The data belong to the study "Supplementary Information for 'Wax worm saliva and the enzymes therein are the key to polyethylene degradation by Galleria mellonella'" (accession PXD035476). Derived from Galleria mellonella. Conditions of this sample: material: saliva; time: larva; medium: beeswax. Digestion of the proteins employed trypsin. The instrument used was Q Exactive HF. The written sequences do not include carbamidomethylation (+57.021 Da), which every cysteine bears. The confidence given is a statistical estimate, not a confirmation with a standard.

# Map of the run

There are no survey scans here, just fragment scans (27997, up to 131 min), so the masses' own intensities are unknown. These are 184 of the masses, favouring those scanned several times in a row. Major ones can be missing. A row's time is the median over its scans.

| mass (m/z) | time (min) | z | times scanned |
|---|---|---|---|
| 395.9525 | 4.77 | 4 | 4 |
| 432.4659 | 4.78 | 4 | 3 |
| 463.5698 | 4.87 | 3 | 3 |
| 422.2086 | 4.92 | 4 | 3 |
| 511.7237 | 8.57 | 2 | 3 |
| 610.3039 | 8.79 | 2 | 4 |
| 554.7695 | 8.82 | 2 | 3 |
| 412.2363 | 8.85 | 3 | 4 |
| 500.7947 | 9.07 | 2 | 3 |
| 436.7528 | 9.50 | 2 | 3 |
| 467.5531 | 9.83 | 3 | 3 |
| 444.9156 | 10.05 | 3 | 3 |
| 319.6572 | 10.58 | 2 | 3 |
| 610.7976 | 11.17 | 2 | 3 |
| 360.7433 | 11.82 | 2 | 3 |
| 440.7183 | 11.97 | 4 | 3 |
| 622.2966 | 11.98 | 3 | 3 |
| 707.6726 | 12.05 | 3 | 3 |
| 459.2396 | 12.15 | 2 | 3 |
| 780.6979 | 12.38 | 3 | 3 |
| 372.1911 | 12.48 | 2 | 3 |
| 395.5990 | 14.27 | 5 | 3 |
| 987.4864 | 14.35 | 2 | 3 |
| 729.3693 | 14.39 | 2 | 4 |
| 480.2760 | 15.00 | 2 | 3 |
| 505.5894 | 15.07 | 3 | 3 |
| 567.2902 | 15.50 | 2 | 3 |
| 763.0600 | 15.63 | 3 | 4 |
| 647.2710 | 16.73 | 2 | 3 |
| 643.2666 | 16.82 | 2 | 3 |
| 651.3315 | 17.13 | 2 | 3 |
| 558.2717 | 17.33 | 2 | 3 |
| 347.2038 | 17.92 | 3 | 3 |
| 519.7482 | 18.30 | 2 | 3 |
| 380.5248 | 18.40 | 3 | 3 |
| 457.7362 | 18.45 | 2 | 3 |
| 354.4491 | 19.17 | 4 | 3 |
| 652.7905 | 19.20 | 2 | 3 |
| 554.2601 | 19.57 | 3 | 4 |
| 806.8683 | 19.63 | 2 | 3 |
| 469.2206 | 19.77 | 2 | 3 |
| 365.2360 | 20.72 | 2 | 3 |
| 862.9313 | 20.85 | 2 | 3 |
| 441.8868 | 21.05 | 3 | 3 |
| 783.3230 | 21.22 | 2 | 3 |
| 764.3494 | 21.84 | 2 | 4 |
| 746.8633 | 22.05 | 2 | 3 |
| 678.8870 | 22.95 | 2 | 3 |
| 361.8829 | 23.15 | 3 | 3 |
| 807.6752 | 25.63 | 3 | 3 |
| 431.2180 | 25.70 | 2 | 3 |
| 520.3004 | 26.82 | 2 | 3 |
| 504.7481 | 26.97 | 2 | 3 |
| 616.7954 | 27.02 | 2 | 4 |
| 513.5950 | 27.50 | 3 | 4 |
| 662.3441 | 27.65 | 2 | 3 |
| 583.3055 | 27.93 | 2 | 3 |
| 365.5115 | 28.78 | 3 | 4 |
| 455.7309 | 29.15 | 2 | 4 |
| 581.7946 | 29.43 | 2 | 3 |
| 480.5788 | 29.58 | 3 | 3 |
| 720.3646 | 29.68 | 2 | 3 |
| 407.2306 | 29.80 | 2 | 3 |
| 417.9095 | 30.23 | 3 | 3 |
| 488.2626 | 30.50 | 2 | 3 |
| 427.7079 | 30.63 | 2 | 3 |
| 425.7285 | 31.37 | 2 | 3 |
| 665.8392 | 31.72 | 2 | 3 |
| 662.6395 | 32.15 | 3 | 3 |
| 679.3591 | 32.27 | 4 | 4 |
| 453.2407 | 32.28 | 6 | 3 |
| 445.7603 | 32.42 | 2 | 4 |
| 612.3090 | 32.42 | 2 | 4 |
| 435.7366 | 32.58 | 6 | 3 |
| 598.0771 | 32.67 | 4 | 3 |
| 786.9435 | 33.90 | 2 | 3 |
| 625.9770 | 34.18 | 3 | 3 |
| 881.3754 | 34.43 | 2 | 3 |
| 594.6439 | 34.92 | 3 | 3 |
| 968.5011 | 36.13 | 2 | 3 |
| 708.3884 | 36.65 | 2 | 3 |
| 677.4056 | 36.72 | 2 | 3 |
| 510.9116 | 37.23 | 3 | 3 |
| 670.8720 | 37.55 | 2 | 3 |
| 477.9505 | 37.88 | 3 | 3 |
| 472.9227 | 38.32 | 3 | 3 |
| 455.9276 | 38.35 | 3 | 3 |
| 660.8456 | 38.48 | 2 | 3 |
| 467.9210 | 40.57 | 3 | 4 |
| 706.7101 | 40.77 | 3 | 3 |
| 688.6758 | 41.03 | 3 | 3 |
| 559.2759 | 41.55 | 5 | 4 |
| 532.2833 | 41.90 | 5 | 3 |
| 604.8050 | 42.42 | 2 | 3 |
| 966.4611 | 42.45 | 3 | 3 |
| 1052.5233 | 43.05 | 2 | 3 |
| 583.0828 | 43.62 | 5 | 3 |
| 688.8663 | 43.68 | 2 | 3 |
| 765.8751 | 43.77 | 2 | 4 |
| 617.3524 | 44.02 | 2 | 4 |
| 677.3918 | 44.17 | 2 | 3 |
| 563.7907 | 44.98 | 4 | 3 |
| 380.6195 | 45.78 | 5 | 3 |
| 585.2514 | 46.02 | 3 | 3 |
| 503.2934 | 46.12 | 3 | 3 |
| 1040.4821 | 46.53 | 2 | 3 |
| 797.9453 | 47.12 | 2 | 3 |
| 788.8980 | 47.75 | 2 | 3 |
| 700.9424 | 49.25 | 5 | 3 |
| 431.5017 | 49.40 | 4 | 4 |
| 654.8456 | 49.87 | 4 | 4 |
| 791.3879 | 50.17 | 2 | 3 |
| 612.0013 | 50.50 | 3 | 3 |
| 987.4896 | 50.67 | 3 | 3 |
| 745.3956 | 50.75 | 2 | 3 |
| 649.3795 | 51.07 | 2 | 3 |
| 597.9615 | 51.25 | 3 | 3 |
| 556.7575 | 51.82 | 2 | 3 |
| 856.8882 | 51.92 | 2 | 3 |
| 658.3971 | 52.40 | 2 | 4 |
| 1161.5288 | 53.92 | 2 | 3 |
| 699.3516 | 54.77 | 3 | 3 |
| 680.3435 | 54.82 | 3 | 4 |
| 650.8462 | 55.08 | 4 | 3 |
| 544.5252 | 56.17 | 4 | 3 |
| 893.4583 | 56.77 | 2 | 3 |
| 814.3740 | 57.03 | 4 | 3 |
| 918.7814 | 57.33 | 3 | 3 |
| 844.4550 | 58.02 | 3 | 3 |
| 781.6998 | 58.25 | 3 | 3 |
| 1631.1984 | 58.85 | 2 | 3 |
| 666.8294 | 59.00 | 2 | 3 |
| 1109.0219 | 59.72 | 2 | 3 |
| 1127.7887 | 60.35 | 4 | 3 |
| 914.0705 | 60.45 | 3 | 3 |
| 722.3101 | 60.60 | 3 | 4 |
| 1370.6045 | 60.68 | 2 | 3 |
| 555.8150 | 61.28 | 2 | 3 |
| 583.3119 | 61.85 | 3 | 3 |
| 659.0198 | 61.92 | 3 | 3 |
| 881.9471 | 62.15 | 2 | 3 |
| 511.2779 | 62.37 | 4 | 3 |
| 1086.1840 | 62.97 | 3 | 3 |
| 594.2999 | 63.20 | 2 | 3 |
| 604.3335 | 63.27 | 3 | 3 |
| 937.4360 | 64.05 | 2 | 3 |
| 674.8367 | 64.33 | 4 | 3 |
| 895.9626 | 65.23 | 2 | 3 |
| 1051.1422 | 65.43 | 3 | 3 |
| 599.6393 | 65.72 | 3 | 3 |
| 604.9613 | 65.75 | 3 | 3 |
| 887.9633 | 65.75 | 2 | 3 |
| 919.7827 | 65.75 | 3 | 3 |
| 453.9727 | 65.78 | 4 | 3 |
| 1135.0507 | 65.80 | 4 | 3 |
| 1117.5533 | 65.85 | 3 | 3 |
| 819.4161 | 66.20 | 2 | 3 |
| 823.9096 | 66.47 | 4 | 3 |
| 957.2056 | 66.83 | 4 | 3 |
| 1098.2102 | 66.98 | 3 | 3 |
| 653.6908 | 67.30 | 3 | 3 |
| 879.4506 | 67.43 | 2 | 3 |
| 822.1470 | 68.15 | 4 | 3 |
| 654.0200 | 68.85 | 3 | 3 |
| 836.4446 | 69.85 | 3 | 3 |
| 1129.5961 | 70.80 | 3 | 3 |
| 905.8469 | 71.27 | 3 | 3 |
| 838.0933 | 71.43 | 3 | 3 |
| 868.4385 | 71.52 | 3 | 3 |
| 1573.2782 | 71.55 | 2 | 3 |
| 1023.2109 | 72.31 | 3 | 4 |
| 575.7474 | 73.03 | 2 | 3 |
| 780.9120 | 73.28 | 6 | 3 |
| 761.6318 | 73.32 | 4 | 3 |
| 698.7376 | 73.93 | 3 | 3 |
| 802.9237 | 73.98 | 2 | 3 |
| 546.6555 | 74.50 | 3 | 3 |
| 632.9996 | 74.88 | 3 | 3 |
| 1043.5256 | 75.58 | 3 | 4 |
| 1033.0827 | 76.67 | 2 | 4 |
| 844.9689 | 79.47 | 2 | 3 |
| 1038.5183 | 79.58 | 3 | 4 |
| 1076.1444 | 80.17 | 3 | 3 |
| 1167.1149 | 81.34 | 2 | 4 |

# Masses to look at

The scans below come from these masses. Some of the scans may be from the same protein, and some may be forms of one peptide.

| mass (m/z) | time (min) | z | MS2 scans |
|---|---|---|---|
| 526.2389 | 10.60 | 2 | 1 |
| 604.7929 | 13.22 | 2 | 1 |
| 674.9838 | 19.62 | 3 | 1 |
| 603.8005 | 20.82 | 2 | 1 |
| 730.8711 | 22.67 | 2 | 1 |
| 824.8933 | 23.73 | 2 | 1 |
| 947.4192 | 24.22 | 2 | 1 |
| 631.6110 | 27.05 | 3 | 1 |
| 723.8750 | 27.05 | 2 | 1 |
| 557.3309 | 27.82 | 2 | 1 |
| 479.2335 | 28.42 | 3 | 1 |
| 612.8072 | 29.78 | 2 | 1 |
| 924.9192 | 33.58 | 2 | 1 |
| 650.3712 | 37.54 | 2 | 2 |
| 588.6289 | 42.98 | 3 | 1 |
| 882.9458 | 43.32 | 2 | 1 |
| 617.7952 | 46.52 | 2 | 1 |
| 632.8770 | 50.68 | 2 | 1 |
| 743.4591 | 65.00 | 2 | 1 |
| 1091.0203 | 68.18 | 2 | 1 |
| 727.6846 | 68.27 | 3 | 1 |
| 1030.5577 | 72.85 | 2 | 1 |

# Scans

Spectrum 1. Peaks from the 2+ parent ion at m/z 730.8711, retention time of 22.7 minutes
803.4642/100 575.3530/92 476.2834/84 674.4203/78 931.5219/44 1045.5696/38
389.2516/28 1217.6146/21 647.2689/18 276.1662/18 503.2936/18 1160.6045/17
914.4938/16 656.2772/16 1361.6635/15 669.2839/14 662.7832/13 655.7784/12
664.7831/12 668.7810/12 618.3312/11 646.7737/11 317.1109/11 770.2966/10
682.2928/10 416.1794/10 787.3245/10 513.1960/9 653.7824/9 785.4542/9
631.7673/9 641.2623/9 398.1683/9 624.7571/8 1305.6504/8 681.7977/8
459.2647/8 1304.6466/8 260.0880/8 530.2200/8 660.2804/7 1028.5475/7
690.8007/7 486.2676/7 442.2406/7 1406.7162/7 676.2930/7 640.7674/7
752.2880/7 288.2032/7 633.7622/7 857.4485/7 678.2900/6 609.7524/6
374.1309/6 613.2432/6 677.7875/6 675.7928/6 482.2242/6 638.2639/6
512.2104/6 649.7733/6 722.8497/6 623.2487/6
Assignment: VGSGDNQEVVSLTR
Assignment confidence: 0.99
From: Hemocytin (LOC113515727, A0ABM3N1K1)
Labelled peaks: 260.0880 -> SGD internal | 276.1662 -> y2 | 317.1109 -> GSGD internal | 374.1309 -> SGDN internal | 389.2516 -> y3 | 398.1683 -> b5-H2O | 416.1794 -> b5 | 476.2834 -> y4 | 512.2104 -> b6-H2O | 513.1960 -> b6-NH3 | 530.2200 -> b6 | 575.3530 -> y5 | 674.4203 -> y6 | 770.2966 -> b8-NH3 | 785.4542 -> y7-H2O | 787.3245 -> b8 | 803.4642 -> y7 | 914.4938 -> y8-NH3 | 931.5219 -> y8 | 1028.5475 -> y9-NH3 | 1045.5696 -> y9 | 1217.6146 -> y11 | 1304.6466 -> y12 | 1305.6504 -> y12 13C | 1361.6635 -> y13

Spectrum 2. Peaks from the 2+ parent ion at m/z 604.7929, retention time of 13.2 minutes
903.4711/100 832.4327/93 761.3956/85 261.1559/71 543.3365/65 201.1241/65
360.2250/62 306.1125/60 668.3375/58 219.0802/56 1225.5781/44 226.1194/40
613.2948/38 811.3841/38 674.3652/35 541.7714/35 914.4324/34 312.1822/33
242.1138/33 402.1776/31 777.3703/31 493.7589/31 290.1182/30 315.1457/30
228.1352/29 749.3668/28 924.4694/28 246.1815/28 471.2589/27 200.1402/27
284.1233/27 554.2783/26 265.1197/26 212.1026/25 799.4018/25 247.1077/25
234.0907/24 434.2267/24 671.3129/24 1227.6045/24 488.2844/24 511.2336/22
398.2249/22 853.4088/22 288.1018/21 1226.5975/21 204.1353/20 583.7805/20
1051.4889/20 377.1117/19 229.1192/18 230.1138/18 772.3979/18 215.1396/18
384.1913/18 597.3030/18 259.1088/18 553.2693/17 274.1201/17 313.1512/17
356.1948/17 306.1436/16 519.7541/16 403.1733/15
Assignment: SAM[Oxidation]AASWQVNK
Assignment confidence: 0.99
From: Hemocytin (LOC113515727, A0ABM3N1K1)
Labelled peaks: 212.1026 -> AAS-H2O internal | 230.1138 -> AAS internal | 242.1138 -> b3-CH4SO | 261.1559 -> y2 | 288.1018 -> b3-H2O | 290.1182 -> AM[Oxidation]A internal | 306.1125 -> b3 | 313.1512 -> b4-CH4SO | 360.2250 -> y3 | 384.1913 -> b5-CH4SO | 402.1776 -> SWQ internal | 471.2589 -> y4-NH3 | 488.2844 -> y4 | 674.3652 -> y5 | 761.3956 -> y6 | 832.4327 -> y7 | 903.4711 -> y8

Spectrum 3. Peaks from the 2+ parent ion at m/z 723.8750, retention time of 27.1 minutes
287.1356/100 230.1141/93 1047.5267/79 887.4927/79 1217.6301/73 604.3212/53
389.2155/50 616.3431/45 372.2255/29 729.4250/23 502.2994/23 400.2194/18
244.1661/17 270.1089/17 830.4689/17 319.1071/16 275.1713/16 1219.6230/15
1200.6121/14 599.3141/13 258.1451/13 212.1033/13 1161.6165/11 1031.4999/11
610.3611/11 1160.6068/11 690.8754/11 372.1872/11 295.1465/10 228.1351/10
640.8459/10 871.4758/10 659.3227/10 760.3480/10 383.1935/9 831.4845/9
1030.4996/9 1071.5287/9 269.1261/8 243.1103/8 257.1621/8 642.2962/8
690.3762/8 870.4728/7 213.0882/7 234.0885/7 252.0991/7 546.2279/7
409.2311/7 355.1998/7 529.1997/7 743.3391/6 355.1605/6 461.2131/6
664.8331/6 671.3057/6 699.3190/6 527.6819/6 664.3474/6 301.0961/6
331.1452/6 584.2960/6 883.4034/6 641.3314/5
Assignment: TQGLCGTLNLNQK
Assignment confidence: 0.99
From: Hemocytin (LOC113515727, A0ABM3N1K1)
Labelled peaks: 212.1033 -> b2-H2O | 213.0882 -> b2-NH3 | 228.1351 -> LN internal | 230.1141 -> b2 | 243.1103 -> NQ internal | 257.1621 -> y2-H2O | 258.1451 -> y2-NH3 | 269.1261 -> b3-H2O | 270.1089 -> b3-NH3 | 275.1713 -> y2 | 287.1356 -> b3 | 301.0961 -> CGT-H2O internal | 319.1071 -> CGT internal | 331.1452 -> GLC internal | 372.1872 -> y3-NH3 | 372.2255 -> a4 | 383.1935 -> b4-NH3 | 389.2155 -> y3 | 400.2194 -> b4 | 502.2994 -> y4 | 599.3141 -> y5-NH3 | 616.3431 -> y5 | 664.3474 -> y12-H2O++ | 664.8331 -> y12-NH3++ | 729.4250 -> y6 | 830.4689 -> y7 | 870.4728 -> y8-NH3 | 887.4927 -> y8 | 1030.4996 -> y9-NH3 | 1031.4999 -> y9-NH3 13C | 1047.5267 -> y9 | 1160.6068 -> y10 | 1161.6165 -> y10 13C | 1200.6121 -> y11-NH3 | 1217.6301 -> y11

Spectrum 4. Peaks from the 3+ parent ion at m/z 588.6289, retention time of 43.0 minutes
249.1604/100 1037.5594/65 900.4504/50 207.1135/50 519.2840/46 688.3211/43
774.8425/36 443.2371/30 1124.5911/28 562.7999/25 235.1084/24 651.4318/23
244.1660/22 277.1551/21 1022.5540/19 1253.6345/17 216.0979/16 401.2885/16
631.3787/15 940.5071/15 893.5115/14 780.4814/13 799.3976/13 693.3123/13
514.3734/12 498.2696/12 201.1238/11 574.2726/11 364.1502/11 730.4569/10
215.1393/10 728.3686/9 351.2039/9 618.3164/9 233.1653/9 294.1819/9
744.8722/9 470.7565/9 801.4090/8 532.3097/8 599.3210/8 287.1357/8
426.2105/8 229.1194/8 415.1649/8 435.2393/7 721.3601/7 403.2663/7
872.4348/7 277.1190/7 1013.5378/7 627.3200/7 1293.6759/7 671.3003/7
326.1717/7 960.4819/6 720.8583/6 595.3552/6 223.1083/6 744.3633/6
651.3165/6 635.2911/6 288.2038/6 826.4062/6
Assignment: IYSFESPCEHILLR
Assignment confidence: 0.90
From: Hemocytin (LOC113515727, A0ABM3N1K1)
Labelled peaks: 207.1135 -> SF-CO internal | 235.1084 -> SF internal | 249.1604 -> a2 | 277.1190 -> FE internal | 277.1551 -> b2 | 288.2038 -> y2 | 364.1502 -> SFE internal | 401.2885 -> y3 | 470.7565 -> y7++ | 514.3734 -> y4 | 519.2840 -> y8++ | 562.7999 -> y9++ | 618.3164 -> y10-H2O++ | 627.3200 -> y10++ | 651.4318 -> y5 | 780.4814 -> y6 | 940.5071 -> y7 | 1037.5594 -> y8 | 1124.5911 -> y9 | 1253.6345 -> y10
Apparently also in the isolation window: TGGAIADGVEYVVEAGKK, charge 3, m/z 588.65; its peaks: 216.0979 -> b3 | 287.1357 -> b4 | 403.2663 -> y4 | 532.3097 -> y5 | 631.3787 -> y6 | 893.5115 -> y8 | 1022.5540 -> y9 | 1293.6759 -> y12

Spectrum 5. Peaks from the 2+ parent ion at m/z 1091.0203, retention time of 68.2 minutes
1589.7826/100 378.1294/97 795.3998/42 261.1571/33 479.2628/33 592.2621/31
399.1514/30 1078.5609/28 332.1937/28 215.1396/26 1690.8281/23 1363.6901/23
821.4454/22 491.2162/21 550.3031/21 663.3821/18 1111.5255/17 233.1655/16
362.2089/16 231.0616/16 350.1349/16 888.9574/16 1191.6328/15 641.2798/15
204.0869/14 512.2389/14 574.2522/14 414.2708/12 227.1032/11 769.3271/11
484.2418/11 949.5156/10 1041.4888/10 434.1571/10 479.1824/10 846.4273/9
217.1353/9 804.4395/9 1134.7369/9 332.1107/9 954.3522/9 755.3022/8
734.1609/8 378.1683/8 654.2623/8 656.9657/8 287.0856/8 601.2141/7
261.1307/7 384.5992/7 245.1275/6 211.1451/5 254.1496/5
Assignment: DDFLTPEGDIEQSALAFANK
Assignment confidence: 0.99
From: Hemocytin (LOC113515727, A0ABM3N1K1)
Labelled peaks: 215.1396 -> LT internal | 227.1032 -> PE internal | 231.0616 -> b2 | 261.1571 -> y2 | 332.1937 -> y3 | 350.1349 -> a3 | 362.2089 -> FLT internal | 378.1294 -> b3 | 399.1514 -> PEGD internal | 479.2628 -> y4 | 491.2162 -> b4 | 512.2389 -> PEGDI internal | 550.3031 -> y5 | 574.2522 -> b5-H2O | 592.2621 -> b5 | 641.2798 -> PEGDIE internal | 663.3821 -> y6 | 795.3998 -> y15++ | 804.4395 -> y8-NH3 | 821.4454 -> y8 | 949.5156 -> y9 | 1078.5609 -> y10 | 1191.6328 -> y11 | 1363.6901 -> y13 | 1589.7826 -> y15 | 1690.8281 -> y16

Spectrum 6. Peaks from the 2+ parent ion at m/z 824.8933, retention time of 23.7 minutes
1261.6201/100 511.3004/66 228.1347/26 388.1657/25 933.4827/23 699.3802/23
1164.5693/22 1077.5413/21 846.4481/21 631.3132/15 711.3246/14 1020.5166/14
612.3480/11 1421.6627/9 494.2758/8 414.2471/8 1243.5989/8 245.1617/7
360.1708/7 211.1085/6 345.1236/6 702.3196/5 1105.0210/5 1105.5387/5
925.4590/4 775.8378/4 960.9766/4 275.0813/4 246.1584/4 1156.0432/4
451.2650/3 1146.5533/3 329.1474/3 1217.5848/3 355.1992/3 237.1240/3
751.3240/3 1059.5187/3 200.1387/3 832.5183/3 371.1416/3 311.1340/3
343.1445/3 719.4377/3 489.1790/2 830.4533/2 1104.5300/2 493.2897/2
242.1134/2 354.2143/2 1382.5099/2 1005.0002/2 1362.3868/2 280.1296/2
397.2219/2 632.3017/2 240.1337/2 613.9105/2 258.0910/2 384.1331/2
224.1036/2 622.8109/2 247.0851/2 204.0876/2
Assignment: LNCPSGSSFSTPPAAR
Assignment confidence: 0.99
From: Hemocytin (LOC113515727, A0ABM3N1K1)
Labelled peaks: 200.1387 -> a2 | 211.1085 -> b2-NH3 | 224.1036 -> PSG-H2O internal | 228.1347 -> b2 | 240.1337 -> PAA internal | 242.1134 -> PSG internal | 246.1584 -> y2 | 247.0851 -> NC-CO internal | 258.0910 -> CP internal | 275.0813 -> NC internal | 329.1474 -> PSGS internal | 345.1236 -> CPS internal | 360.1708 -> a3 | 371.1416 -> b3-NH3 | 388.1657 -> b3 | 397.2219 -> y4-NH3 | 414.2471 -> y4 | 494.2758 -> y5-NH3 | 511.3004 -> y5 | 612.3480 -> y6 | 631.3132 -> y13++ | 699.3802 -> y7 | 702.3196 -> y14-H2O++ | 711.3246 -> y14++ | 846.4481 -> y8 | 933.4827 -> y9 | 1020.5166 -> y10 | 1059.5187 -> y11-H2O | 1077.5413 -> y11 | 1146.5533 -> y12-H2O | 1164.5693 -> y12 | 1243.5989 -> y13-H2O | 1261.6201 -> y13 | 1421.6627 -> y14

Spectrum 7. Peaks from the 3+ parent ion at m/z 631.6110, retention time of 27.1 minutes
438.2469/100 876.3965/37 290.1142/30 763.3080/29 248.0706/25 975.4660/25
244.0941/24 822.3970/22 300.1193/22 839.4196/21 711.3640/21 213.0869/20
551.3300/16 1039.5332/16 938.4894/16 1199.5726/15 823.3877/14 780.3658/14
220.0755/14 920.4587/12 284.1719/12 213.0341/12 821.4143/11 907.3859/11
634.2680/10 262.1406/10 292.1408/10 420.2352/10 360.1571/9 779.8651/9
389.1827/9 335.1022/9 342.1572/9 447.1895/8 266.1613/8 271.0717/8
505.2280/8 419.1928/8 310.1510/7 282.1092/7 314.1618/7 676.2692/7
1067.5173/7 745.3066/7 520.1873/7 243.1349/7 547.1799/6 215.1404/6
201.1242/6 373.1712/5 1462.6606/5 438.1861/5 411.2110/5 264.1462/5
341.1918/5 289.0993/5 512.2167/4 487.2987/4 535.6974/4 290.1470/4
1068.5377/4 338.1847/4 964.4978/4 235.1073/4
Assignment: SCSPDFCTVQCLPGHK
Assignment confidence: 0.99
From: Hemocytin (LOC113515727, A0ABM3N1K1)
Labelled peaks: 220.0755 -> a2 | 248.0706 -> b2 | 266.1613 -> y2-H2O | 282.1092 -> SPD-H2O internal | 284.1719 -> y2 | 292.1408 -> PGH internal | 300.1193 -> SPD internal | 335.1022 -> b3 | 341.1918 -> y3 | 360.1571 -> PDF internal | 420.2352 -> y4-H2O | 438.2469 -> y4 | 447.1895 -> SPDF internal | 520.1873 -> PDFC internal | 547.1799 -> b5 | 551.3300 -> y5 | 711.3640 -> y6 | 779.8651 -> y13++ | 780.3658 -> y13++ 13C | 822.3970 -> y7-NH3 | 823.3877 -> y14++ | 839.4196 -> y7 | 938.4894 -> y8 | 1039.5332 -> y9 | 1199.5726 -> y10

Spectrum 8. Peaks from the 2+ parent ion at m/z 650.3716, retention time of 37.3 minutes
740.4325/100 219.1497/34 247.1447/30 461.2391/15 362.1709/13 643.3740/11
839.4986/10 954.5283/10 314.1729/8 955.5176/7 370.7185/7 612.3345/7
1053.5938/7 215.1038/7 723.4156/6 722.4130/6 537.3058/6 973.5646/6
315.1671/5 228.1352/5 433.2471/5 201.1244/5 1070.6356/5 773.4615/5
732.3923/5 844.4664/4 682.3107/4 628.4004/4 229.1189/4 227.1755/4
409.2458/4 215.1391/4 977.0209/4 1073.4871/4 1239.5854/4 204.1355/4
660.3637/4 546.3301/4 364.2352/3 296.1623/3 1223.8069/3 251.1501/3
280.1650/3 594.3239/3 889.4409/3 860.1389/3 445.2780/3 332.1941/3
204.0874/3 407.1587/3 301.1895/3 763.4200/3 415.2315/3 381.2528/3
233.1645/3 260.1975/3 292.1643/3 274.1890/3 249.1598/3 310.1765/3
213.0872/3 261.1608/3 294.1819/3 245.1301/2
Assignment: VFVDVPPTLQGK
Assignment confidence: 0.99
From: Hemocytin (LOC113515727, A0ABM3N1K1)
Labelled peaks: 204.1355 -> y2 | 215.1038 -> VD internal | 215.1391 -> TL internal | 219.1497 -> a2 | 247.1447 -> b2 | 294.1819 -> VPP internal | 296.1623 -> PPT internal | 314.1729 -> VDV internal | 315.1671 -> y3-NH3 | 332.1941 -> y3 | 362.1709 -> FVD internal | 370.7185 -> y7++ | 409.2458 -> PPTL internal | 433.2471 -> a4 | 445.2780 -> y4 | 461.2391 -> b4 | 537.3058 -> PPTLQ internal | 546.3301 -> y5 | 594.3239 -> PPTLQG internal | 643.3740 -> y6 | 722.4130 -> y7-H2O | 723.4156 -> y7-NH3 | 740.4325 -> y7 | 839.4986 -> y8 | 954.5283 -> y9 | 1053.5938 -> y10

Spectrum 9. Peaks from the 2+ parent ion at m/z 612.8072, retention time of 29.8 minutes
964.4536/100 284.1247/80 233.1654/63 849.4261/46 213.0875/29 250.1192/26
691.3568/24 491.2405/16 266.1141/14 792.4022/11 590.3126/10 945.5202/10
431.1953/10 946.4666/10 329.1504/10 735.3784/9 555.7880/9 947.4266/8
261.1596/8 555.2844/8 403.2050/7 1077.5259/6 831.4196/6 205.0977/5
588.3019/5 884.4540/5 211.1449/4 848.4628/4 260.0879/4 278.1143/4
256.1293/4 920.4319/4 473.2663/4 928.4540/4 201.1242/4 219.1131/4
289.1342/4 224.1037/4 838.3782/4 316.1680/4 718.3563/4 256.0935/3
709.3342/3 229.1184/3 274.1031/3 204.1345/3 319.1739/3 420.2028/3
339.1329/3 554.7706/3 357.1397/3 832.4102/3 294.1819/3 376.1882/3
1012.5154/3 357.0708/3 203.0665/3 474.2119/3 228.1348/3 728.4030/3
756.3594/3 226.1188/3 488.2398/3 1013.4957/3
Assignment: FIDGTTVANMR
Assignment confidence: 0.99
From: Hemocytin (LOC113515727, A0ABM3N1K1)
Labelled peaks: 201.1242 -> TV internal | 229.1184 -> ID internal | 233.1654 -> a2 | 256.0935 -> DGT-H2O internal | 261.1596 -> b2 | 274.1031 -> DGT internal | 289.1342 -> y2-NH3 | 376.1882 -> b3 | 420.2028 -> y3 | 474.2119 -> y4-NH3 | 491.2405 -> y4 | 590.3126 -> y5 | 691.3568 -> y6 | 792.4022 -> y7 | 831.4196 -> y8-H2O | 849.4261 -> y8 | 947.4266 -> y9-NH3 | 964.4536 -> y9

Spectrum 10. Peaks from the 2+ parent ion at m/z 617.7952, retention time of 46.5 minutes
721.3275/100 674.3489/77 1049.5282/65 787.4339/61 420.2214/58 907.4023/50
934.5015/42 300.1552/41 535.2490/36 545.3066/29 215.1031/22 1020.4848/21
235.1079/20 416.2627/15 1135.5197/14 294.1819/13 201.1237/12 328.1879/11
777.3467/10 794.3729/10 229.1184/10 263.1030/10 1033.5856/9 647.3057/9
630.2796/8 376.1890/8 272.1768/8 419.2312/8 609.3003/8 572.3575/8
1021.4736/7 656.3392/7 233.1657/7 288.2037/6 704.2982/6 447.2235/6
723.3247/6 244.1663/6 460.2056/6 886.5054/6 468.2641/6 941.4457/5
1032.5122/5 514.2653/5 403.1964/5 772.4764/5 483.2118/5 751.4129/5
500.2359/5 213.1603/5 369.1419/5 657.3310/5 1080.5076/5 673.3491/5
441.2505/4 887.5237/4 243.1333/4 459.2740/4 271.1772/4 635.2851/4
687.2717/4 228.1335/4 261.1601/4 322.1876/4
Assignment: VDLWWDGSTR
Assignment confidence: 0.90
From: Hemocytin (LOC113515727, A0ABM3N1K1)
Labelled peaks: 215.1031 -> b2 | 328.1879 -> b3 | 403.1964 -> y4-NH3 | 420.2214 -> y4 | 514.2653 -> b4 | 535.2490 -> y5 | 704.2982 -> y6-NH3 | 721.3275 -> y6 | 907.4023 -> y7 | 1020.4848 -> y8 | 1135.5197 -> y9
Apparently also in the isolation window: ALDFIEEQLR, charge 2, m/z 617.33; its peaks: 288.2037 -> y2 | 300.1552 -> b3 | 416.2627 -> y3 | 447.2235 -> b4 | 545.3066 -> y4 | 674.3489 -> y5 | 787.4339 -> y6 | 934.5015 -> y7 | 1049.5282 -> y8

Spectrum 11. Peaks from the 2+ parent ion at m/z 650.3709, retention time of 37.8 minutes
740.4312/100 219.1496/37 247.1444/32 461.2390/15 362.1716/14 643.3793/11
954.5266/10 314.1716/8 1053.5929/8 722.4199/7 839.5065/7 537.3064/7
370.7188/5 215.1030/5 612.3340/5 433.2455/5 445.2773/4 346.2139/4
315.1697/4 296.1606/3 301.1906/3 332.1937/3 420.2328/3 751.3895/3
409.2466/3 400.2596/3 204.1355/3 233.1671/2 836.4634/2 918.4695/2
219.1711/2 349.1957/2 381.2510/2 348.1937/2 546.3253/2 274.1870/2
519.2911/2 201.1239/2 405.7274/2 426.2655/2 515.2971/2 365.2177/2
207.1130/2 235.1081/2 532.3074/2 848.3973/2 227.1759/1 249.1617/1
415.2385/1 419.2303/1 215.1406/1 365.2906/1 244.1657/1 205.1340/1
Same precursor as scan 8. Recurring here: that scan's y4, y5, y6, y7, y7++, y8, y9 and y10.
Assignment: VFVDVPPTLQGK
Assignment confidence: 0.99
From: Hemocytin (LOC113515727, A0ABM3N1K1)
Labelled peaks: 204.1355 -> y2 | 215.1030 -> VD internal | 215.1406 -> TL internal | 219.1496 -> a2 | 247.1444 -> b2 | 296.1606 -> PPT internal | 314.1716 -> VDV internal | 315.1697 -> y3-NH3 | 332.1937 -> y3 | 346.2139 -> b3 | 362.1716 -> FVD internal | 370.7188 -> y7++ | 409.2466 -> PPTL internal | 433.2455 -> a4 | 445.2773 -> y4 | 461.2390 -> b4 | 537.3064 -> PPTLQ internal | 546.3253 -> y5 | 643.3793 -> y6 | 722.4199 -> y7-H2O | 740.4312 -> y7 | 839.5065 -> y8 | 954.5266 -> y9 | 1053.5929 -> y10

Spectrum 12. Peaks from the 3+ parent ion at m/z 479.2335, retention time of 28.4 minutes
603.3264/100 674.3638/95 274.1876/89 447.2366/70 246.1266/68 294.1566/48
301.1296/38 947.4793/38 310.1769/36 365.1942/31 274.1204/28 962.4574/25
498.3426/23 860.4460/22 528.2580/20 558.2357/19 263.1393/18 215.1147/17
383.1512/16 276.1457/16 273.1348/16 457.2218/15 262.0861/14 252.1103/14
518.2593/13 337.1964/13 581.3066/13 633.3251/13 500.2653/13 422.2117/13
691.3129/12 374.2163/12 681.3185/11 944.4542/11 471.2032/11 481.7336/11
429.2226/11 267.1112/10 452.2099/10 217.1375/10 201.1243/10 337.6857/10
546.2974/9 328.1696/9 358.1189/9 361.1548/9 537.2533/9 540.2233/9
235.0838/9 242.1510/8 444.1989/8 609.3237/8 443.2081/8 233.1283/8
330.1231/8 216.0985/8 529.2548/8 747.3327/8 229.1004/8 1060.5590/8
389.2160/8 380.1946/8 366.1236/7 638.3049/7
Assignment: GGTCLSWAGVHYK
Assignment confidence: 0.99
From: Hemocytin (LOC113515727, A0ABM3N1K1)
Labelled peaks: 216.0985 -> b3 | 294.1566 -> GVH internal | 310.1769 -> y2 | 337.6857 -> y6++ | 358.1189 -> b4-H2O | 361.1548 -> CLS internal | 365.1942 -> AGVH internal | 422.2117 -> y7-NH3++ | 429.2226 -> y3-H2O | 447.2366 -> y3 | 457.2218 -> GVHY internal | 471.2032 -> b5-H2O | 558.2357 -> b6-H2O | 603.3264 -> y5 | 674.3638 -> y6 | 681.3185 -> y12-NH3++ | 860.4460 -> y7 | 947.4793 -> y8 | 1060.5590 -> y9

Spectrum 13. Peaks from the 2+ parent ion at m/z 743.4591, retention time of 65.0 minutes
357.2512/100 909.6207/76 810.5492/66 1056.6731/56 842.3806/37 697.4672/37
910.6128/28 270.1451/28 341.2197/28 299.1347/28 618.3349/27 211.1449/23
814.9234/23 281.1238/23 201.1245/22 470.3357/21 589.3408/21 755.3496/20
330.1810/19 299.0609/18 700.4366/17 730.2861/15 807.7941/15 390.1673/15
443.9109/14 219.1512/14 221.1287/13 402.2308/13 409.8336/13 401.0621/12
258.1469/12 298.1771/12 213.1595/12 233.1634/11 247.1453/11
Assignment: AASSLFVIVQLPIK
Assignment confidence: 0.90
From: Hemocytin (LOC113515727, A0ABM3N1K1)
Labelled peaks: 201.1245 -> SL internal | 211.1449 -> LP internal | 213.1595 -> VI internal | 219.1512 -> FV-CO internal | 247.1453 -> FV internal | 299.1347 -> b4-H2O | 341.2197 -> IVQ internal | 357.2512 -> y3 | 470.3357 -> y4 | 697.4672 -> y6 | 810.5492 -> y7 | 909.6207 -> y8 | 1056.6731 -> y9

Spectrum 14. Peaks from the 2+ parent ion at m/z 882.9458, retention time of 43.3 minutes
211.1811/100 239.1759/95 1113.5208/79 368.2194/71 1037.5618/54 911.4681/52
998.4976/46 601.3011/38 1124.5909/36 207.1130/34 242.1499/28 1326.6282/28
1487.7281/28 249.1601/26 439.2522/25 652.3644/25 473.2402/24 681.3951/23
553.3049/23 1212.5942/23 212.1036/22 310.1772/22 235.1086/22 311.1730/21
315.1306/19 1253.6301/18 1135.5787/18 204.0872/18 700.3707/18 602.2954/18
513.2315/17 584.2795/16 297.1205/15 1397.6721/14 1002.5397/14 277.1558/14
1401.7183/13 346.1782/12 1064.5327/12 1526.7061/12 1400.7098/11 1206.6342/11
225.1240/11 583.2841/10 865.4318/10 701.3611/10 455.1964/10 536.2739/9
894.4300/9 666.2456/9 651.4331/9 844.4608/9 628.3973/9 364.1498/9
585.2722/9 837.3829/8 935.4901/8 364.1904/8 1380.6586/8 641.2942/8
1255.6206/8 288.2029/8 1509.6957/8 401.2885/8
Assignment: IYSFESPCEHILLR as its M+1 isotope
Assignment confidence: 0.99
From: Hemocytin (LOC113515727, A0ABM3N1K1)
Labelled peaks: 249.1601 -> a2 | 277.1558 -> b2 | 288.2029 -> y2 | 346.1782 -> b3-H2O | 364.1904 -> b3 | 401.2885 -> y3 | 651.4331 -> y5 | 1037.5618 -> y8 | 1124.5909 -> y9 | 1253.6301 -> y10 | 1400.7098 -> y11 | 1401.7183 -> y11 13C | 1487.7281 -> y12

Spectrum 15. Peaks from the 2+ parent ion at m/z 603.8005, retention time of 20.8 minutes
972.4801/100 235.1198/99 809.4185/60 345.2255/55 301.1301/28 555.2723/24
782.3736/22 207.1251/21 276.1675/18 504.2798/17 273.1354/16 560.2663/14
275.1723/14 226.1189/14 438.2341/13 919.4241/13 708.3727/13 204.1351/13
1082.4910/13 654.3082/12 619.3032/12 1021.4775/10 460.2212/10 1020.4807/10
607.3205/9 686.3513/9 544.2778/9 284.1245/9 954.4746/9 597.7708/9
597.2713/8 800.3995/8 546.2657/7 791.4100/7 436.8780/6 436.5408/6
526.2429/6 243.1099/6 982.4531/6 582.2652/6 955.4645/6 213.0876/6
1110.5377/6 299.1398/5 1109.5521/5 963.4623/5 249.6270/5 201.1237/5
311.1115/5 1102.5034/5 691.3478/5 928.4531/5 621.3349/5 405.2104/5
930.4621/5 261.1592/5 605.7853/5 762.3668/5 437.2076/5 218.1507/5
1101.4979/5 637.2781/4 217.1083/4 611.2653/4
Assignment: PHYTTFDGLR
Assignment confidence: 0.99
From: Hemocytin (LOC113515727, A0ABM3N1K1)
Labelled peaks: 207.1251 -> a2 | 217.1083 -> b2-H2O | 235.1198 -> b2 | 273.1354 -> HY-CO internal | 301.1301 -> HY internal | 345.2255 -> y3 | 405.2104 -> y7++ | 546.2657 -> y9-H2O++ | 555.2723 -> y9++ | 582.2652 -> b5-H2O | 607.3205 -> y5 | 691.3478 -> y6-NH3 | 708.3727 -> y6 | 791.4100 -> y7-H2O | 809.4185 -> y7 | 954.4746 -> y8-H2O | 955.4645 -> y8-NH3 | 972.4801 -> y8 | 1109.5521 -> y9

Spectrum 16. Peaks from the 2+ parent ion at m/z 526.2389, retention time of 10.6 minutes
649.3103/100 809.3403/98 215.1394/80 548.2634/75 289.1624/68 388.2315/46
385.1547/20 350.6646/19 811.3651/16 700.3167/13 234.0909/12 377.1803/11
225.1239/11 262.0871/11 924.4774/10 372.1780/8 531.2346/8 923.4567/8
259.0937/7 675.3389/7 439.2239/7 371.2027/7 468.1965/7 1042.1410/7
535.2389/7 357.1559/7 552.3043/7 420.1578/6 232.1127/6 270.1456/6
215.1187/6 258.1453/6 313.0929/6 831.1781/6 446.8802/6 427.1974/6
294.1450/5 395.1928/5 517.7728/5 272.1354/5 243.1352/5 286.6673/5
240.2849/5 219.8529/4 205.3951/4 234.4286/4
Assignment: ELCTCVGGR
Assignment confidence: 0.99
From: Hemocytin (LOC113515727, A0ABM3N1K1)
Labelled peaks: 215.1394 -> a2 | 225.1239 -> b2-H2O | 234.0909 -> CT-CO internal | 243.1352 -> b2 | 262.0871 -> CT internal | 272.1354 -> y3-NH3 | 289.1624 -> y3 | 371.2027 -> y4-NH3 | 385.1547 -> b3-H2O | 388.2315 -> y4 | 531.2346 -> y5-NH3 | 548.2634 -> y5 | 649.3103 -> y6 | 809.3403 -> y7

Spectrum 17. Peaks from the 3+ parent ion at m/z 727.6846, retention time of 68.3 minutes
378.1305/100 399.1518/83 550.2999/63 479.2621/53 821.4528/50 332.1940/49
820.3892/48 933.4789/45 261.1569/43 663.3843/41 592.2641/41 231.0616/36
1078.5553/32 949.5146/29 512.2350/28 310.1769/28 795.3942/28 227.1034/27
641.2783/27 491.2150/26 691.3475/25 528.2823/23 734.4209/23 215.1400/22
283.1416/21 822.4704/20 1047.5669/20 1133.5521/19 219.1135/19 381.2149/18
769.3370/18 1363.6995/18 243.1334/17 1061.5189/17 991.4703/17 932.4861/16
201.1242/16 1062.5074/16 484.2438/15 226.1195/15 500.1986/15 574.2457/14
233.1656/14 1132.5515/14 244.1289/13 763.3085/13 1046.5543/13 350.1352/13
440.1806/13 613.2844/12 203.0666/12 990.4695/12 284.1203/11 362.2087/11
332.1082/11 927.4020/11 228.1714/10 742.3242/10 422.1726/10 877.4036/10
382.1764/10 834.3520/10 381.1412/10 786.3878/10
The same neutral mass as scan 5, at another charge and at about the same time. Recurring here: scan 5's y4, y5, y6, y8, y9, y10, y13 and y15++.
Assignment: DDFLTPEGDIEQSALAFANK
Assignment confidence: 0.99
From: Hemocytin (LOC113515727, A0ABM3N1K1)
Labelled peaks: 203.0666 -> a2 | 215.1400 -> LT internal | 219.1135 -> AF internal | 227.1034 -> PE internal | 231.0616 -> b2 | 243.1334 -> IE internal | 244.1289 -> y2-NH3 | 261.1569 -> y2 | 332.1940 -> y3 | 350.1352 -> a3 | 362.2087 -> FLT internal | 378.1305 -> b3 | 399.1518 -> PEGD internal | 479.2621 -> y4 | 491.2150 -> b4 | 512.2350 -> PEGDI internal | 550.2999 -> y5 | 592.2641 -> b5 | 641.2783 -> PEGDIE internal | 663.3843 -> y6 | 734.4209 -> y7 | 786.3878 -> y15-H2O++ | 795.3942 -> y15++ | 821.4528 -> y8 | 932.4861 -> y9-NH3 | 949.5146 -> y9 | 1078.5553 -> y10 | 1363.6995 -> y13

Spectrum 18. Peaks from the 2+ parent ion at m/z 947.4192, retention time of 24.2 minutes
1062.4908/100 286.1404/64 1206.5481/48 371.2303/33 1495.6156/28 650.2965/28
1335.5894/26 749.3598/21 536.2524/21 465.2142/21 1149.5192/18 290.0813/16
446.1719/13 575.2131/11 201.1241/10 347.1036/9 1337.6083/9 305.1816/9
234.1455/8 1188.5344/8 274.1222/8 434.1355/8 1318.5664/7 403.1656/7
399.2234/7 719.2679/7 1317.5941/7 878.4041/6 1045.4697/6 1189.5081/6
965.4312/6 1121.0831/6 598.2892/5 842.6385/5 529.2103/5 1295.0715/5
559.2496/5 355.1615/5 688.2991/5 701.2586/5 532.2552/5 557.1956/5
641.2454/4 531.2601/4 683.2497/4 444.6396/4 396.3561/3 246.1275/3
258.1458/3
Assignment: IGDICEGSPSEVNACASK
Assignment confidence: 0.99
From: Hemocytin (LOC113515727, A0ABM3N1K1)
Labelled peaks: 234.1455 -> y2 | 246.1275 -> IC-CO internal | 258.1458 -> a3 | 274.1222 -> IC internal | 286.1404 -> b3 | 290.0813 -> CE internal | 305.1816 -> y3 | 347.1036 -> CEG internal | 371.2303 -> a4 | 399.2234 -> b4 | 403.1656 -> ICE internal | 434.1355 -> CEGS internal | 446.1719 -> GDIC internal | 465.2142 -> y4 | 531.2601 -> a5 | 536.2524 -> y5 | 559.2496 -> b5 | 650.2965 -> y6 | 688.2991 -> b6 | 749.3598 -> y7 | 878.4041 -> y8 | 965.4312 -> y9 | 1045.4697 -> y10-NH3 | 1062.4908 -> y10 | 1149.5192 -> y11 | 1188.5344 -> y12-H2O | 1189.5081 -> y12-NH3 | 1206.5481 -> y12 | 1317.5941 -> y13-H2O | 1318.5664 -> y13-NH3 | 1335.5894 -> y13 | 1495.6156 -> y14

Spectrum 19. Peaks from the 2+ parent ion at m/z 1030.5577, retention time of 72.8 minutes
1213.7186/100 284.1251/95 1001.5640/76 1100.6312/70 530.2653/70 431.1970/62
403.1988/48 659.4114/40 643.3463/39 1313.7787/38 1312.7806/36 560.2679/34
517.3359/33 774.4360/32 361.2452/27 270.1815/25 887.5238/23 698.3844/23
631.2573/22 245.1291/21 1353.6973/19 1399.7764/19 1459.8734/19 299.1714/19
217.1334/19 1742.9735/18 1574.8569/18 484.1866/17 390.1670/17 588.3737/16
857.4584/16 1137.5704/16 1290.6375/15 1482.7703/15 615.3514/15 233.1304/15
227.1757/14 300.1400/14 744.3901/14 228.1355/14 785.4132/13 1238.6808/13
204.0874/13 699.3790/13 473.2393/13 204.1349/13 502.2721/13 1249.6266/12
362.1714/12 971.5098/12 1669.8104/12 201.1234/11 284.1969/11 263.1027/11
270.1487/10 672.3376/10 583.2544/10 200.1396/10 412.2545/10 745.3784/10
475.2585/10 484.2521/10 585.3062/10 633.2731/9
Assignment: VSMPADFVLVNLDAAGVTIK
Assignment confidence: 0.99
From: Hemocytin (LOC113515727, A0ABM3N1K1)
Labelled peaks: 228.1355 -> AGV internal | 284.1251 -> PAD internal | 299.1714 -> AAGV internal | 300.1400 -> b3-H2O | 361.2452 -> y3 | 362.1714 -> DFV internal | 431.1970 -> PADF internal | 475.2585 -> DFVL internal | 517.3359 -> y5 | 530.2653 -> PADFV internal | 583.2544 -> b6-H2O | 588.3737 -> y6 | 643.3463 -> PADFVL internal | 659.4114 -> y7 | 774.4360 -> y8 | 887.5238 -> y9 | 1001.5640 -> y10 | 1100.6312 -> y11 | 1213.7186 -> y12 | 1312.7806 -> y13 | 1313.7787 -> y13 13C | 1742.9735 -> y17

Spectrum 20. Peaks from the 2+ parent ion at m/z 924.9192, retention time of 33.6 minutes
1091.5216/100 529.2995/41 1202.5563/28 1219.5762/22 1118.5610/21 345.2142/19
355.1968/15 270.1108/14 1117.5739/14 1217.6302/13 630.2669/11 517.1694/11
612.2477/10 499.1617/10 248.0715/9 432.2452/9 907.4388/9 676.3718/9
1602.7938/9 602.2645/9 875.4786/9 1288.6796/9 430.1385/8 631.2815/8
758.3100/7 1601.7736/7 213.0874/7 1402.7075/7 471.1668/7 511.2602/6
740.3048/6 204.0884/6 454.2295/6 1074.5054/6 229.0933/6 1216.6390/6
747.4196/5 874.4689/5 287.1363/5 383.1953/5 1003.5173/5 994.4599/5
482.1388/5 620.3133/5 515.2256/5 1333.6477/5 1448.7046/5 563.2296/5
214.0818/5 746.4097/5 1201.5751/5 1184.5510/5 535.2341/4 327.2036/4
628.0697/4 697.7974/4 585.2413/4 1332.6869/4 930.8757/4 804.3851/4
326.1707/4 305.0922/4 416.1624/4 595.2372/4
Assignment: SCGPDIQPSCAFPSPTK
Assignment confidence: 0.99
From: Hemocytin (LOC113515727, A0ABM3N1K1)
Labelled peaks: 213.0874 -> PD internal | 248.0715 -> b2 | 270.1108 -> GPD internal | 305.0922 -> b3 | 326.1707 -> PDI internal | 327.2036 -> y3-H2O | 345.2142 -> y3 | 383.1953 -> GPDI internal | 416.1624 -> PSCA internal | 430.1385 -> CGPD internal | 432.2452 -> y4 | 454.2295 -> y8++ | 499.1617 -> b5-H2O | 517.1694 -> b5 | 529.2995 -> y5 | 563.2296 -> PSCAF internal | 602.2645 -> a6 | 612.2477 -> b6-H2O | 630.2669 -> b6 | 676.3718 -> y6 | 740.3048 -> b7-H2O | 758.3100 -> b7 | 907.4388 -> y8 | 994.4599 -> y9 | 1074.5054 -> y10-NH3 | 1091.5216 -> y10 | 1201.5751 -> y11-H2O | 1202.5563 -> y11-NH3 | 1219.5762 -> y11 | 1332.6869 -> y12 | 1601.7736 -> y15

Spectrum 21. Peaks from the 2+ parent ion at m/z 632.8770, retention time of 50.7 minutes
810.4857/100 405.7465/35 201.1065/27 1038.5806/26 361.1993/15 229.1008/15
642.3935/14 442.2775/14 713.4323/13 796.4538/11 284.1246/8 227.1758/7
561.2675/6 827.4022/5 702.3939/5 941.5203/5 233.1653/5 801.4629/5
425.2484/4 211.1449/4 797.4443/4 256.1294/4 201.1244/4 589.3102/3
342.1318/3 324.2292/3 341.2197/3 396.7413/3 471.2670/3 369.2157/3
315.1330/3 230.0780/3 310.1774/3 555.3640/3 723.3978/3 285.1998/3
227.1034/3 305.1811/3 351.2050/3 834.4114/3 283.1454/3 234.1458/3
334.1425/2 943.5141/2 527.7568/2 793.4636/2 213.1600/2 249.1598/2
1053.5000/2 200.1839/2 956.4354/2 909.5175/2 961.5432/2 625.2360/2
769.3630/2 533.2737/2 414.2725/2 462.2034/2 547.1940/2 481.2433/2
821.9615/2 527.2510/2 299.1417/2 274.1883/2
Assignment: LLPMPASLPGIR
Assignment confidence: 0.99
From: Hemocytin (LOC113515727, A0ABM3N1K1)
Labelled peaks: 201.1065 -> PM-CO internal | 201.1244 -> SL internal | 211.1449 -> LP internal | 227.1758 -> b2 | 229.1008 -> PM internal | 256.1294 -> PAS internal | 324.2292 -> b3 | 369.2157 -> PASL internal | 396.7413 -> y8-H2O++ | 405.7465 -> y8++ | 425.2484 -> y4-NH3 | 442.2775 -> y4 | 471.2670 -> y9++ | 555.3640 -> y5 | 642.3935 -> y6 | 713.4323 -> y7 | 793.4636 -> y8-NH3 | 810.4857 -> y8 | 941.5203 -> y9 | 1038.5806 -> y10

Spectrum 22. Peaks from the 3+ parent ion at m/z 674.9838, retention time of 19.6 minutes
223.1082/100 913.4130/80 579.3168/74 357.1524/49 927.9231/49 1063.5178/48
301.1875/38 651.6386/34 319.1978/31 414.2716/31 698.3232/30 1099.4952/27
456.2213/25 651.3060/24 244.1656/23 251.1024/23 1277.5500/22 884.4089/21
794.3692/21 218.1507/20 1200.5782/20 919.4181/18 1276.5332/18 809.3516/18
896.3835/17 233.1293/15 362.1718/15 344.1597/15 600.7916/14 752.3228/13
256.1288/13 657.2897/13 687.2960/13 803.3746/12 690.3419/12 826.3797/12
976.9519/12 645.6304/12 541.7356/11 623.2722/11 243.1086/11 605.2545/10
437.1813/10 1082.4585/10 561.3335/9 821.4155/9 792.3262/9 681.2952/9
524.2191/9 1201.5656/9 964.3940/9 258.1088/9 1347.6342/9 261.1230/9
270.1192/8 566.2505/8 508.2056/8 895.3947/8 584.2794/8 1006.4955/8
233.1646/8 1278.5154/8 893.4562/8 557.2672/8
Assignment: APSYQEFHGNANQPYTAK
Assignment confidence: 0.99
From: Hemocytin (LOC113515727, A0ABM3N1K1)
Labelled peaks: 218.1507 -> y2 | 243.1086 -> GNA internal | 256.1288 -> b3 | 301.1875 -> y3-H2O | 319.1978 -> y3 | 344.1597 -> PYT-H2O internal | 357.1524 -> GNAN internal | 362.1718 -> PYT internal | 508.2056 -> SYQE internal | 566.2505 -> b10++ | 579.3168 -> y5 | 600.7916 -> y11++ | 605.2545 -> PSYQE internal | 651.3060 -> y17+++ | 651.6386 -> y17+++ 13C | 690.3419 -> y6-NH3 | 752.3228 -> PSYQEF internal | 794.3692 -> y14-NH3++ | 821.4155 -> y7 | 884.4089 -> y15++ | 919.4181 -> y16-NH3++ | 927.9231 -> y16++ | 1006.4955 -> y9 | 1063.5178 -> y10 | 1200.5782 -> y11 | 1347.6342 -> y12

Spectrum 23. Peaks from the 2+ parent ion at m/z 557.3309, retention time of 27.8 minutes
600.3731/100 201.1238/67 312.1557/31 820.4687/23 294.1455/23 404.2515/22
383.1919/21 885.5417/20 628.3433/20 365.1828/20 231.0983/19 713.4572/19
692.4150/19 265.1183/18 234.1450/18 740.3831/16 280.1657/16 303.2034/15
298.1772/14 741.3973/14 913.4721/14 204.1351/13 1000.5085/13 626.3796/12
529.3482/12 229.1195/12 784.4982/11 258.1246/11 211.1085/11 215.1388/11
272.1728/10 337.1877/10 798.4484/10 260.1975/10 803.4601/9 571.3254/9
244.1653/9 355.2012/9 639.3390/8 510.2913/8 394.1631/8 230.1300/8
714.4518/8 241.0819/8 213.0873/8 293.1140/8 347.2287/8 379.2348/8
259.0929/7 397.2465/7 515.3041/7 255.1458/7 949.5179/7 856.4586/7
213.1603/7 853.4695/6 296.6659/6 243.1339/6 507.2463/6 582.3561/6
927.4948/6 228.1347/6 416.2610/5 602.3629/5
Assignment: EVTALPVTVGK
Assignment confidence: 0.99
From: Hemocytin (LOC113515727, A0ABM3N1K1)
Labelled peaks: 201.1238 -> a2 | 204.1351 -> y2 | 211.1085 -> b2-H2O | 229.1195 -> b2 | 280.1657 -> PVT-H2O internal | 298.1772 -> PVT internal | 303.2034 -> y3 | 312.1557 -> b3-H2O | 383.1919 -> b4-H2O | 397.2465 -> PVTV internal | 404.2515 -> y4 | 600.3731 -> y6 | 713.4572 -> y7 | 784.4982 -> y8 | 885.5417 -> y9

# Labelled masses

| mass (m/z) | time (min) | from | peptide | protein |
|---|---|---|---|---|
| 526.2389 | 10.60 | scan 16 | ELCTCVGGR | Hemocytin (A0ABM3N1K1) |
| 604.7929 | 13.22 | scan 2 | SAM[Oxidation]AASWQVNK | Hemocytin (A0ABM3N1K1) |
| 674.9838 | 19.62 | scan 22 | APSYQEFHGNANQPYTAK | Hemocytin (A0ABM3N1K1) |
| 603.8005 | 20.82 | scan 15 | PHYTTFDGLR | Hemocytin (A0ABM3N1K1) |
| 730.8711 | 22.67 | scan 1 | VGSGDNQEVVSLTR | Hemocytin (A0ABM3N1K1) |
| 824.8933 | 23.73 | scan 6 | LNCPSGSSFSTPPAAR | Hemocytin (A0ABM3N1K1) |
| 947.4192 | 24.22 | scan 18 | IGDICEGSPSEVNACASK | Hemocytin (A0ABM3N1K1) |
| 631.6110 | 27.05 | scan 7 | SCSPDFCTVQCLPGHK | Hemocytin (A0ABM3N1K1) |
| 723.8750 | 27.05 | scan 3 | TQGLCGTLNLNQK | Hemocytin (A0ABM3N1K1) |
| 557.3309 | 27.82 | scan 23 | EVTALPVTVGK | Hemocytin (A0ABM3N1K1) |
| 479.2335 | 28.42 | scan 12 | GGTCLSWAGVHYK | Hemocytin (A0ABM3N1K1) |
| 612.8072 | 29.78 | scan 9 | FIDGTTVANMR | Hemocytin (A0ABM3N1K1) |
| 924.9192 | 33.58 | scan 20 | SCGPDIQPSCAFPSPTK | Hemocytin (A0ABM3N1K1) |
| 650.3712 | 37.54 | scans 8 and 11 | VFVDVPPTLQGK | Hemocytin (A0ABM3N1K1) |
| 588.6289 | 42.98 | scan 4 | IYSFESPCEHILLR | Hemocytin (A0ABM3N1K1) |
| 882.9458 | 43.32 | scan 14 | IYSFESPCEHILLR as its M+1 isotope | Hemocytin (A0ABM3N1K1) |
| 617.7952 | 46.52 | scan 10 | VDLWWDGSTR | Hemocytin (A0ABM3N1K1) |
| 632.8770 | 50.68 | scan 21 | LLPMPASLPGIR | Hemocytin (A0ABM3N1K1) |
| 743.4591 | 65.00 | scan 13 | AASSLFVIVQLPIK | Hemocytin (A0ABM3N1K1) |
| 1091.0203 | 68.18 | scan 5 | DDFLTPEGDIEQSALAFANK | Hemocytin (A0ABM3N1K1) |
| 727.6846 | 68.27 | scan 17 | DDFLTPEGDIEQSALAFANK | Hemocytin (A0ABM3N1K1) |
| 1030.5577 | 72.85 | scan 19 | VSMPADFVLVNLDAAGVTIK | Hemocytin (A0ABM3N1K1) |

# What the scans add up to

- Scans 1, 2, 3, 4, 5, 6, 7, 8, 9, 10, 11, 12, 13, 14, 15, 16, 17, 18, 19, 20, 21, 22 and 23: 20 peptides of Hemocytin (LOC113515727, A0ABM3N1K1). These scans cover residues 115-132, 180-206, 287-302, 381-393, 399-412, 465-496, 542-570, 664-680, 755-764, 838-848, 853-921, 1102-1110 and 1293-1306 of its 4053 residues.